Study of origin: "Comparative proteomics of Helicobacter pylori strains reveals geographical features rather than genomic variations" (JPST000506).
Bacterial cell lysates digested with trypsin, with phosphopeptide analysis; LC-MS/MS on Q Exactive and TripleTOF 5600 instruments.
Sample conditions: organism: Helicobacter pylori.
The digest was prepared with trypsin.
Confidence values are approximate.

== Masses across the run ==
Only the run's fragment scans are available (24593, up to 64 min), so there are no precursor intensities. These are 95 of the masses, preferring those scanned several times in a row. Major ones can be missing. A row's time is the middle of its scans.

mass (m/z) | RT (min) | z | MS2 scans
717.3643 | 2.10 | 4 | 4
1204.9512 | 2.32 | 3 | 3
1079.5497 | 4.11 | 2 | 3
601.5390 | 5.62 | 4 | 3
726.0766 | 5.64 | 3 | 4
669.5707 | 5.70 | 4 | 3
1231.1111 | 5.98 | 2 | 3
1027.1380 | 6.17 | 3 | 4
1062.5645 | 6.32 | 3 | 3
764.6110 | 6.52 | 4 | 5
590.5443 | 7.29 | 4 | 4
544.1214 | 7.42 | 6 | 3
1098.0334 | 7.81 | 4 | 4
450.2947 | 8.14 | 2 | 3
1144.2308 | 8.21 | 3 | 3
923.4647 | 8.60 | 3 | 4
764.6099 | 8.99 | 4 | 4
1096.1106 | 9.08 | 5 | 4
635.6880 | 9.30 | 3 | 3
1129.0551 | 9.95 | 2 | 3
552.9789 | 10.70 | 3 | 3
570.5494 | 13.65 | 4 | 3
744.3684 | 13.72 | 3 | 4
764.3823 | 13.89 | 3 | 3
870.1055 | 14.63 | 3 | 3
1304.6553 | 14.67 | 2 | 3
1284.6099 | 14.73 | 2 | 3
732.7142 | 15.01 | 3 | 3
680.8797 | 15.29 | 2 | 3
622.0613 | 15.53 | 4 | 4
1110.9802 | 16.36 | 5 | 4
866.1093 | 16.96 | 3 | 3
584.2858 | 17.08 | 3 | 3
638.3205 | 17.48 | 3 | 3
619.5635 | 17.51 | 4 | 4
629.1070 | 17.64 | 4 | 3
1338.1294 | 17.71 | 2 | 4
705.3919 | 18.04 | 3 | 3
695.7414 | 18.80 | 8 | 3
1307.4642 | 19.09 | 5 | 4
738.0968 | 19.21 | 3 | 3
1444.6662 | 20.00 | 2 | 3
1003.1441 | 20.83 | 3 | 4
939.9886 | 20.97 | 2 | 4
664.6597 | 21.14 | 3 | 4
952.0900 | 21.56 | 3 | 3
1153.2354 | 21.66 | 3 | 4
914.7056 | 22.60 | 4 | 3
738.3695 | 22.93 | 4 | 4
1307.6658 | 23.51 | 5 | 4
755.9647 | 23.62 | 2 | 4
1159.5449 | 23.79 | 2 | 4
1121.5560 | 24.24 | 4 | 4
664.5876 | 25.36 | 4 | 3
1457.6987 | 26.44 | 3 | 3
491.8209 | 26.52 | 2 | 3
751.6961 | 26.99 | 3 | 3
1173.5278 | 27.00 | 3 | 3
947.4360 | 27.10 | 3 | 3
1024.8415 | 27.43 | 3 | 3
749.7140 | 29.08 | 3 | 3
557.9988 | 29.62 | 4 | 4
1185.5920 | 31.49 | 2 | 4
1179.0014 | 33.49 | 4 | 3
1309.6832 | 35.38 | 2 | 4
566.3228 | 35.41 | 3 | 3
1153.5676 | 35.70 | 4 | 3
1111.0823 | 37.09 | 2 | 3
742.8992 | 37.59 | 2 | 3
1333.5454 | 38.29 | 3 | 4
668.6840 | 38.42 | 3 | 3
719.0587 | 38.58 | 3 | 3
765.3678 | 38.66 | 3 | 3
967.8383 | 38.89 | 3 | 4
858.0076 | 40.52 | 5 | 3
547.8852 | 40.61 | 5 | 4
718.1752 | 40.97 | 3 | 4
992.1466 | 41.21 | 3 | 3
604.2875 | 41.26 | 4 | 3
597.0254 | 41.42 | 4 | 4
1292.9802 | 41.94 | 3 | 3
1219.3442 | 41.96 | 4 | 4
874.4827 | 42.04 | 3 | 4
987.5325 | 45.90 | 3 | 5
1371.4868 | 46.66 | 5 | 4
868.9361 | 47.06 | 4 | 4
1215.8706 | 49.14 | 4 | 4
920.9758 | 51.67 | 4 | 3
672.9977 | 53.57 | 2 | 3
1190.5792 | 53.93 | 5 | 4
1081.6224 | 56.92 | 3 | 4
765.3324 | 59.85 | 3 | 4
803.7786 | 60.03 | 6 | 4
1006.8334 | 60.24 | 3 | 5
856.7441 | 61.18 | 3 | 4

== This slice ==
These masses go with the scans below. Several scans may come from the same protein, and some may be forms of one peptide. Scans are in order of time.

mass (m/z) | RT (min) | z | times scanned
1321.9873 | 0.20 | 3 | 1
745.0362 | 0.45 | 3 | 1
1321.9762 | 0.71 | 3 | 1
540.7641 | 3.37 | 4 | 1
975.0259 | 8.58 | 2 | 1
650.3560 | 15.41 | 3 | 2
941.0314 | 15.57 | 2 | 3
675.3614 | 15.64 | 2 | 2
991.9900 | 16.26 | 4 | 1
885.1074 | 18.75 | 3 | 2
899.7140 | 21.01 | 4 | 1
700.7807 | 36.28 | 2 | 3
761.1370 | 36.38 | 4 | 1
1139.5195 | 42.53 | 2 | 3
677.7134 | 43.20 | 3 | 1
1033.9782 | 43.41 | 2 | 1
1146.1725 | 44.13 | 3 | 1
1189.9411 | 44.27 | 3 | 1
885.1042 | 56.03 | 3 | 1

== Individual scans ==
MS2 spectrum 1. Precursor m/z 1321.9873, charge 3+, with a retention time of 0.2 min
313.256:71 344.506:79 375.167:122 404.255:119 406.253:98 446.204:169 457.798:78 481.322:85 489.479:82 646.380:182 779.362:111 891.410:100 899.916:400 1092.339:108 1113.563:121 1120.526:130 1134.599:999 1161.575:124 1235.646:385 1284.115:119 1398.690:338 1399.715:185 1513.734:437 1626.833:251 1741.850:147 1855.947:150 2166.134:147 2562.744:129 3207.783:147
Peak assignments:
375.167  b3
404.255  y4
446.204  b4
646.380  y6
891.410  b15-17^2
899.916  b15^2
1134.599  y10
1235.646  y11
1398.690  y12
1513.734  y13
1626.833  y14
1741.850  y15
2166.134  y19
Suggested sequence: NPYAFFQNHTQAHIEPTILDLDYTPLYDLESGIK
Conf.: 90%

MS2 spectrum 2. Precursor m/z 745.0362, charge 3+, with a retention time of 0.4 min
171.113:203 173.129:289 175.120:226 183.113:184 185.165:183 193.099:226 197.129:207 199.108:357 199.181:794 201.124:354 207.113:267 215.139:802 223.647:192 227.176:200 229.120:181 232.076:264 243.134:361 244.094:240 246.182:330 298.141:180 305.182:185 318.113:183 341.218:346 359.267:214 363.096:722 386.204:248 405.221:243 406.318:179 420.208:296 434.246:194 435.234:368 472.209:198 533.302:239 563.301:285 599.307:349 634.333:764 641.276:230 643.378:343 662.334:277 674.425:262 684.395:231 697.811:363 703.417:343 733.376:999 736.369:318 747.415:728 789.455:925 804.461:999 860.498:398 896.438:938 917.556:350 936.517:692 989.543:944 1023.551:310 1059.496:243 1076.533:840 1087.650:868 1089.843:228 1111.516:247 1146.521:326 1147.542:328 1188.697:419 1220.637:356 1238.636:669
Peak assignments:
185.165  a2
305.182  y3
341.218  b3
420.208  y4
662.334  y6
733.376  y7
896.438  y8
1059.496  y9
1146.521  y10
Suggested sequence: VIQELDLFESYYAEIDASK
Conf.: 99%

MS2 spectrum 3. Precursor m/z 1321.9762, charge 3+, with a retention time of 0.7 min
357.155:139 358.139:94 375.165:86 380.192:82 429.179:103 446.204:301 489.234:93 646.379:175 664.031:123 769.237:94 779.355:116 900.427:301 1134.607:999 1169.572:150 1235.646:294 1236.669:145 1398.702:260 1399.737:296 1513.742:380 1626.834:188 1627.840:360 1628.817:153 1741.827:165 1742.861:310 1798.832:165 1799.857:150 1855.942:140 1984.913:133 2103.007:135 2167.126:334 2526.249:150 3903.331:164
The same precursor as scan 1. The peaks in common include that scan's b4, y6, y10, y11, y12, y13, y14 and y15.
Peak assignments:
357.155  b3-18
358.139  b3-17
375.165  b3
380.192  int HIE
429.179  b4-17
446.204  b4
489.234  int PLYD
646.379  y6
1134.607  y10
1169.572  b20^2
1235.646  y11
1398.702  y12
1513.742  y13
1626.834  y14
1627.840  y14+i
1741.827  y15
1798.832  b15
Suggested sequence: NPYAFFQNHTQAHIEPTILDLDYTPLYDLESGIK
Conf.: 90%

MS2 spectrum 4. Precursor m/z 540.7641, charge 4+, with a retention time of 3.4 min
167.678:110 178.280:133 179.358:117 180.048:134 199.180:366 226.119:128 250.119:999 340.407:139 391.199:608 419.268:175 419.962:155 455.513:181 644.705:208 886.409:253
Peak assignments:
250.119  a2
391.199  b3
886.409  y7
Suggested sequence: NYLLNWVYHALEC(+57.02)AHEK
Conf.: 60%

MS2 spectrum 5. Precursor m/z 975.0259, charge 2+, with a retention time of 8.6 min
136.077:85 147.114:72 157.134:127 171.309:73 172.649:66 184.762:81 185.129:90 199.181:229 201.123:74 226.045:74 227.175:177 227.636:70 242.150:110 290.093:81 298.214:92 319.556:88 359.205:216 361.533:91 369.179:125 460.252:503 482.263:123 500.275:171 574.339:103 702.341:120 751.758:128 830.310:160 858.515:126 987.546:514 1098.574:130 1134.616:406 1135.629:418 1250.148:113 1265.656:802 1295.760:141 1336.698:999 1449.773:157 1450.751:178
Peak assignments:
157.134  int IA-28
185.129  int IA
199.181  a2
201.123  int SI
227.175  b2
298.214  b3
359.205  y3
460.252  y4
482.263  b5-18
500.275  b5
858.515  y8
987.546  y9
1134.616  y10
1135.629  y10+i
1265.656  y11
1336.698  y12
1449.773  y13
Suggested sequence: LIADSIAMFEATLITPSR
Conf.: 99%

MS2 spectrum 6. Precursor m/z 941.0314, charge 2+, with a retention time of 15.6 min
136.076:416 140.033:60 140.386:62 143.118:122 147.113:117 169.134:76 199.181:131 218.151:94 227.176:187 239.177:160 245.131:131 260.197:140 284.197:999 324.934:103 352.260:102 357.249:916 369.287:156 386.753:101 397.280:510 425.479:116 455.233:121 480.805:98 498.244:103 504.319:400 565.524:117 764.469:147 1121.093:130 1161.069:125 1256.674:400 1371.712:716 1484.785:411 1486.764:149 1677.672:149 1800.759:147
Peak assignments:
136.076  immonium Y
143.118  a2
147.113  y1
199.181  int LI-28
227.176  int LI
245.131  int FP
260.197  y2
284.197  b3
357.249  y3
369.287  a4
397.280  b4
504.319  y4
764.469  y6
1256.674  y10
1371.712  y11
1484.785  y12
Suggested sequence: GLILLDYNQSFLFPLK
Conf.: 99%

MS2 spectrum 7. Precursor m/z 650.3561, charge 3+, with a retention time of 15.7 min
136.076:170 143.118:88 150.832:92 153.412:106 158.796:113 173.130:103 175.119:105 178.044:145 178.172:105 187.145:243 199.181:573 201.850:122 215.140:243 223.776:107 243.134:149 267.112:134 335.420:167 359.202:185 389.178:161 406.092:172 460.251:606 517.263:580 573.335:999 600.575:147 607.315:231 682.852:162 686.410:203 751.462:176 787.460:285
Peak assignments:
175.119  y1
187.145  int TL-28
199.181  a2
215.140  int TL
359.202  y3
460.251  y4
573.335  y5
787.460  y7
Suggested sequence: LIADSIAMFEATLITPSR
Conf.: 90%

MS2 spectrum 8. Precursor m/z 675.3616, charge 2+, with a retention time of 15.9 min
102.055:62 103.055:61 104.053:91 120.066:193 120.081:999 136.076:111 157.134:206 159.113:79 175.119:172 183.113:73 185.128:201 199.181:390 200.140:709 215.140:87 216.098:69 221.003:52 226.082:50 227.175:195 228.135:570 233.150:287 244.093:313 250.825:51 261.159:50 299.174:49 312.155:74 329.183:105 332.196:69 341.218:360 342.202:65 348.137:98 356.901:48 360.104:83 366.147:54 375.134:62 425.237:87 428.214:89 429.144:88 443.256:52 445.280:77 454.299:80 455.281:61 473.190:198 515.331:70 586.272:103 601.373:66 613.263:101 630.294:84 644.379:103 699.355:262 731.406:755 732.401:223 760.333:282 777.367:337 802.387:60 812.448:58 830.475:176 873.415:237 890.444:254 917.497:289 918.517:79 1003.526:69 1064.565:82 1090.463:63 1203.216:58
Peak assignments:
102.055  y1-18
104.053  immonium M
120.066  y1
120.081  immonium F
157.134  a2
185.128  b2
215.140  y2-18
233.150  y2
299.174  b3
329.183  y3-18
332.196  int AFL
341.218  int LLN
375.134  int NEM
428.214  b4
443.256  y4-17
445.280  int AFLL
454.299  int LLNL
613.263  b6-17
630.294  b6
760.333  b7-17
777.367  b7
873.415  b8-17
890.444  b8
1003.526  b9
Suggested sequence: IANEMAFLLNLT
Conf.: 99%

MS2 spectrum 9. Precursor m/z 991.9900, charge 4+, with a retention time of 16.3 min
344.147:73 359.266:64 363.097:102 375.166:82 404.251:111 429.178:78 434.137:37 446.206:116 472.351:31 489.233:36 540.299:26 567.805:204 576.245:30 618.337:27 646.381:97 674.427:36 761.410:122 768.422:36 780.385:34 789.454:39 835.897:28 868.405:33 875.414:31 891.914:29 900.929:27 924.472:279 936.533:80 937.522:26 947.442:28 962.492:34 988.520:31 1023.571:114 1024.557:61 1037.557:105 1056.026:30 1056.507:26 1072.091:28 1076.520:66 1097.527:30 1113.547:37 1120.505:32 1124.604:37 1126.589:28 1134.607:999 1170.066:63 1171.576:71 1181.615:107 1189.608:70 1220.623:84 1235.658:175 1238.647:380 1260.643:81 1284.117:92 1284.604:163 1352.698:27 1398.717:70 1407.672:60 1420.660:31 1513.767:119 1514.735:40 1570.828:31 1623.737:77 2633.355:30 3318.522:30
Compared with scan 1, this peptide measures about 0.99 Da heavier. Recurring here: scan 1's b3, b4, y4, y6, y10, y11 and y12.
Peak assignments:
344.147  int DLD
375.166  b3
404.251  y4
429.178  b4-17
446.206  b4
567.805  y10^2
576.245  b5-17
618.337  y11^2
646.381  y6
761.410  y7
780.385  b20^3
835.897  b14^2
868.405  b7
891.914  b15-17^2
924.472  y8
1037.557  y9
1056.026  b18^2
1120.505  b9
1134.607  y10
1170.066  b20^2
1235.658  y11
1284.117  b22^2
1398.717  y12
1407.672  b24-17^2
1420.660  b12
1513.767  y13
Suggested sequence: NPYAFFQN(+0.98)HTQAHIEPTILDLDYTPLYDLESGIK
Conf.: 75%
Not ruled out: NPYAFFQNHTQ(+0.98)AHIEPTILDLDYTPLYDLESGIK (10%)
The site of the modification is ambiguous.

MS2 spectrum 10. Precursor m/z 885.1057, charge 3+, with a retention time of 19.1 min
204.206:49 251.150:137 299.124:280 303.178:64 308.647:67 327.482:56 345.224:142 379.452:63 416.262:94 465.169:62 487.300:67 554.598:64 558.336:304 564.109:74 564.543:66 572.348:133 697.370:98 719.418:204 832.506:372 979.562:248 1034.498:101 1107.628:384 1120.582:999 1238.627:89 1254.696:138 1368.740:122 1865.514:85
Peak assignments:
303.178  y2
416.262  y3
487.300  y4
1034.498  b9
Suggested sequence: DFVELETLSAYYSYKELDALQR
Conf.: 60%
Another precursor seems to contribute: INTANFQFLFNLGLR (2+, m/z 884.48): y3 345.224, y5 572.348, y6 719.418, y7 832.506, y9 1107.628, y10 1254.696, y11 1368.740

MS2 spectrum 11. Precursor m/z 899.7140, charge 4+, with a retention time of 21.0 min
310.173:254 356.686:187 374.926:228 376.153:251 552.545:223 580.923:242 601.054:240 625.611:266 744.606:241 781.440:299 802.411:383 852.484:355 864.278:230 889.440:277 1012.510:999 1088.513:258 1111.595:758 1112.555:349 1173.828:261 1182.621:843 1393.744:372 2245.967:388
Peak assignments:
310.173  y2
376.153  int IM(+15.99)D
781.440  y7
802.411  b7
852.484  y8
889.440  b8
1012.510  y9
1111.595  y10
1182.621  y11
Suggested sequence: AEIM(+15.99)DLLSPIGGVYQAGTLSGNPLAVC(+57.02)AGLSTLYK
Conf.: 60%

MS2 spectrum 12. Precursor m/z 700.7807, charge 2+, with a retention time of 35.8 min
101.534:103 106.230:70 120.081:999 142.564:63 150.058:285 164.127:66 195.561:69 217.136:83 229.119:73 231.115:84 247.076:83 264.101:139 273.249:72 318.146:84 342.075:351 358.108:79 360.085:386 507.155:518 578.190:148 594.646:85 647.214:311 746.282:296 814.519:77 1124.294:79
Peak assignments: no assignments
Suggested sequence: no confident match

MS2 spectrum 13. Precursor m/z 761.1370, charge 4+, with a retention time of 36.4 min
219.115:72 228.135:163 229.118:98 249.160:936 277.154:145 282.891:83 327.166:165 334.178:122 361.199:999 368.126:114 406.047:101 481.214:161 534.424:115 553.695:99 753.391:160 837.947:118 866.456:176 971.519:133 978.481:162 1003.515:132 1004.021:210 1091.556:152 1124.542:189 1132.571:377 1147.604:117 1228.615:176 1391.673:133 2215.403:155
Peak assignments:
228.135  b2
327.166  int PTQ
361.199  y2
837.947  y13^2
866.456  y14^2
978.481  y7
1091.556  y8
1228.615  y9
1391.673  y10
Suggested sequence: NIPTQAGLGGGSADAGGLLYHLNQIFDWR
Conf.: 90%

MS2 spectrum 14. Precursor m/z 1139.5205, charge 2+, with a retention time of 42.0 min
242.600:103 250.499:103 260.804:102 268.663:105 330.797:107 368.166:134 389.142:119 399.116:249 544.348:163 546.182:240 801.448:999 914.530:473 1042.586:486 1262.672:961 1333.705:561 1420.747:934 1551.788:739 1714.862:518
Peak assignments:
399.116  b4-18
544.348  y5
546.182  b5-18
801.448  y8
914.530  y9
1042.586  y10
1262.672  y12
1333.705  y13
1420.747  y14
1551.788  y15
1714.862  y16
Suggested sequence: EDDGFYMSAGYQIGEAAQVVK
Conf.: 90%

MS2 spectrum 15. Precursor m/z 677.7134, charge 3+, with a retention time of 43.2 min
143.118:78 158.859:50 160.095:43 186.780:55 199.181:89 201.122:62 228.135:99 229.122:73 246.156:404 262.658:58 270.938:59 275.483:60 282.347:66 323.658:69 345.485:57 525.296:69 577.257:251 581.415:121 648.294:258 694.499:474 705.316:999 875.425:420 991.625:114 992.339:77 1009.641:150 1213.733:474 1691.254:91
Peak assignments:
228.135  int GIG
246.156  y2
577.257  y5
581.415  b5
648.294  y6
694.499  b6
705.316  y7
875.425  y9
991.625  b9-18
1009.641  b9
1213.733  b11
Suggested sequence: RVVILLLDSFGIGASEDAR
Conf.: 99%

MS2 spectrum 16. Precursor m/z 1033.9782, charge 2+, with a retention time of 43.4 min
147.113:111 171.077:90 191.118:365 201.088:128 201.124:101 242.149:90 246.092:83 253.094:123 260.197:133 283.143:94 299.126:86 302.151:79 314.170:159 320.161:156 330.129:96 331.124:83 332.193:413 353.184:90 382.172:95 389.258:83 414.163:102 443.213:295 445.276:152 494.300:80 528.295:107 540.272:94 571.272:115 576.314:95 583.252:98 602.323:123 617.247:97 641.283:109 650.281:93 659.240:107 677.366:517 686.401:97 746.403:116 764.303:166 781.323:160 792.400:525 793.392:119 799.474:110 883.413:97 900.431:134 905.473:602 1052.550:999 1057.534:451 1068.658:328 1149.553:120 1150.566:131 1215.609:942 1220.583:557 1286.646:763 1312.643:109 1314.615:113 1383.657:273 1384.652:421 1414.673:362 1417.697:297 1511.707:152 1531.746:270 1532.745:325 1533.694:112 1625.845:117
Peak assignments:
147.113  y1
191.118  a2
246.092  int NM
302.151  b3-18
320.161  b3
331.124  int SEN
332.193  y3
445.276  y4
576.314  y5
650.281  b6
677.366  y6
764.303  b7-17
781.323  b7
792.400  y7
905.473  y8
1052.550  y9
1215.609  y10
1286.646  y11
1417.697  y12
1531.746  y13
1532.745  y13+i
Suggested sequence: AFTSENMAYFIDTMLGQK
Conf.: 99%

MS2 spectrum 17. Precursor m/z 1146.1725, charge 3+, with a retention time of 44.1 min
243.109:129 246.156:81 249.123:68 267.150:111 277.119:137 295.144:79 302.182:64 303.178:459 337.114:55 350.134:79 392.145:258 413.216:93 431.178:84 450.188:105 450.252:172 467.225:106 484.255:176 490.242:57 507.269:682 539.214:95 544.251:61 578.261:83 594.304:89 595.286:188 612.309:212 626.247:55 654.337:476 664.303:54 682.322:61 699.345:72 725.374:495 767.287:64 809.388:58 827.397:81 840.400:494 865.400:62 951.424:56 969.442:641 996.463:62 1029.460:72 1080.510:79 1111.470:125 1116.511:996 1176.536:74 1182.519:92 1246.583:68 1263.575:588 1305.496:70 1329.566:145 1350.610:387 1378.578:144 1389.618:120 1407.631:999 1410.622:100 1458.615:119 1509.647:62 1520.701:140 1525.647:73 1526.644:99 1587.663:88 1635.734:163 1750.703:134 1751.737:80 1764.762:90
Peak assignments:
243.109  int NQ
246.156  y2
249.123  int FE-28
267.150  b3-18
277.119  int FE
295.144  int FF
303.178  y3
350.134  int SDF
392.145  int FED
413.216  b4
450.252  y4
467.225  b5-17
484.255  b5
490.242  y5-17
507.269  y5
539.214  int DFFE
594.304  b7-18
595.286  b7-17
612.309  b7
654.337  y6
682.322  b8-17
699.345  b8
725.374  y7
809.388  b9-18
827.397  b9
840.400  y8
951.424  y9-18
969.442  y9
1029.460  b11
1116.511  y10
1176.536  b12
1263.575  b13
1350.610  y12
1378.578  b14
1389.618  y13-18
1407.631  y13
1520.701  y14
1525.647  b15
1526.644  b15+i
1635.734  y15
1764.762  y16
Suggested sequence: GLNQAGASQSDFSDFFEDLGSFFEDAFGFGAR
Conf.: 99%

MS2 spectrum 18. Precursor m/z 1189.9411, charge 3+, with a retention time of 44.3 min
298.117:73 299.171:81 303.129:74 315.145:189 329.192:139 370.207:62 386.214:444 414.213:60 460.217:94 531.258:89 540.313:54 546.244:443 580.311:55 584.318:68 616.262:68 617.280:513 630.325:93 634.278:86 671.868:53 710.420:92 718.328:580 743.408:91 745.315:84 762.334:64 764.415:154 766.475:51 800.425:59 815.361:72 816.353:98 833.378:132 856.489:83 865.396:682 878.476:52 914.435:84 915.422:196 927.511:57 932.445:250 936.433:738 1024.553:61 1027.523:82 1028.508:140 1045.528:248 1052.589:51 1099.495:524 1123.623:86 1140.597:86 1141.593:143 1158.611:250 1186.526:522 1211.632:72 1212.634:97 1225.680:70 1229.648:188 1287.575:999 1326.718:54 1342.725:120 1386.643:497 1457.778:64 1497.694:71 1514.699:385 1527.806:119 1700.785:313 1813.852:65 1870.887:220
Peak assignments:
299.171  int QAV
303.129  b3
315.145  int WQ
329.192  y3
370.207  int ALNA
386.214  y4
414.213  int WQV
460.217  int PAYQ
531.258  int PAYQA
546.244  y5
617.280  y6
630.325  int PAYQAV
634.278  b6
718.328  y7
745.315  b7-17
762.334  b7
815.361  b8-18
816.353  b8-17
833.378  b8
865.396  y8
914.435  b9-18
915.422  b9-17
932.445  b9
936.433  y9
1027.523  b10-18
1028.508  b10-17
1045.528  b10
1099.495  y10
1140.597  b11-18
1141.593  b11-17
1158.611  b11
1186.526  y11
1211.632  b12-18
1212.634  b12-18+i
1229.648  b12
1287.575  y12
1342.725  b13
1386.643  y13
1514.699  y14
1527.806  b15
1700.785  y15
1813.852  y16
1870.887  y17
Suggested sequence: TNSPAYQAVLLALNAAVGLWQVTSYAFTAC(+57.02)GPGR
Conf.: 99%

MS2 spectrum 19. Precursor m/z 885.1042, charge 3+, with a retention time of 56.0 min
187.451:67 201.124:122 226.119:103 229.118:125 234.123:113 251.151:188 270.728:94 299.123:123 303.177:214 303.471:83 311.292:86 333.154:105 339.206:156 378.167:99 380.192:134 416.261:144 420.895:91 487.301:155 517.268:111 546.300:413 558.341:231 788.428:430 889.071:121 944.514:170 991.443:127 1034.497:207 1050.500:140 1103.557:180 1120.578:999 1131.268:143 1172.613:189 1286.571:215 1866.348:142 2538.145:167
Peak assignments:
303.177  y2
416.261  y3
487.301  y4
1034.497  b9
Suggested sequence: DFVELETLSAYYSYKELDALQR
Conf.: 60%

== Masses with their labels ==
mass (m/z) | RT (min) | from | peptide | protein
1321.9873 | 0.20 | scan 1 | NPYAFFQNHTQAHIEPTILDLDYTPLYDLESGIK | rfaD
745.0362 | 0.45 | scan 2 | VIQELDLFESYYAEIDASK | pheT
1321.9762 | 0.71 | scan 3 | NPYAFFQNHTQAHIEPTILDLDYTPLYDLESGIK | rfaD
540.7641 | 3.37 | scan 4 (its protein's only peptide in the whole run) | NYLLNWVYHALEC(+57.02)AHEK (uncertain) | Molecular chaperone DnaJ (A0AB36KCB6), if the peptide is right (rests on one peptide)
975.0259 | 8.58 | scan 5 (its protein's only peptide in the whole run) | LIADSIAMFEATLITPSR | Cytochrome-c peroxidase (A0A438XQ41) (rests on one peptide)
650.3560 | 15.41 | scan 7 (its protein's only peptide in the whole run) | LIADSIAMFEATLITPSR | Cytochrome-c peroxidase (A0A438XQ41) (rests on one peptide)
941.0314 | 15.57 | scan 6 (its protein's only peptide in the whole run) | GLILLDYNQSFLFPLK | tolB (rests on one peptide)
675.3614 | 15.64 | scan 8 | IANEMAFLLNLT | lpxB
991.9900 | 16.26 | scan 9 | NPYAFFQN(+0.98)HTQAHIEPTILDLDYTPLYDLESGIK (site uncertain) | rfaD
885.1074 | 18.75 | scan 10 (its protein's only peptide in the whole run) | DFVELETLSAYYSYKELDALQR (uncertain) | Putative (Q9ZJD4), if the peptide is right (rests on one peptide)
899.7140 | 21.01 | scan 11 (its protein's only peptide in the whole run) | AEIM(+15.99)DLLSPIGGVYQAGTLSGNPLAVC(+57.02)AGLSTLYK (uncertain) | a variant or close relative of hemL, if the peptide is right (rests on one peptide)
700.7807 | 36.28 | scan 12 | not assigned | -
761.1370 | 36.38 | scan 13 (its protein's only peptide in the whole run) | NIPTQAGLGGGSADAGGLLYHLNQIFDWR | 4-(cytidine 5'-diphospho)-2-C-methyl-D-erythritol kinase (A0A7K1NZP8) (rests on one peptide)
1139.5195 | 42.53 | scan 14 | EDDGFYMSAGYQIGEAAQVVK | babB
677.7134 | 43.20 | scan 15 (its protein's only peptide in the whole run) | RVVILLLDSFGIGASEDAR | deoB (rests on one peptide)
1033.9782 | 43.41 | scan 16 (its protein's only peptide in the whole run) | AFTSENMAYFIDTMLGQK | Lipoprotein (A0A238GTN4) (rests on one peptide)
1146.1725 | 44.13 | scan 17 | GLNQAGASQSDFSDFFEDLGSFFEDAFGFGAR | dnaJ
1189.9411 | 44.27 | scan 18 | TNSPAYQAVLLALNAAVGLWQVTSYAFTAC(+57.02)GPGR | a variant or close relative of babB
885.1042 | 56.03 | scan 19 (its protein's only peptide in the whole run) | DFVELETLSAYYSYKELDALQR (uncertain) | Putative (Q9ZJD4), if the peptide is right (rests on one peptide)

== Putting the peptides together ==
- Scans 14 and 18: 2 peptides of Adhesin-binding fucosylated histo-blood group antigen (babB, Q7WV78) or of its close relatives.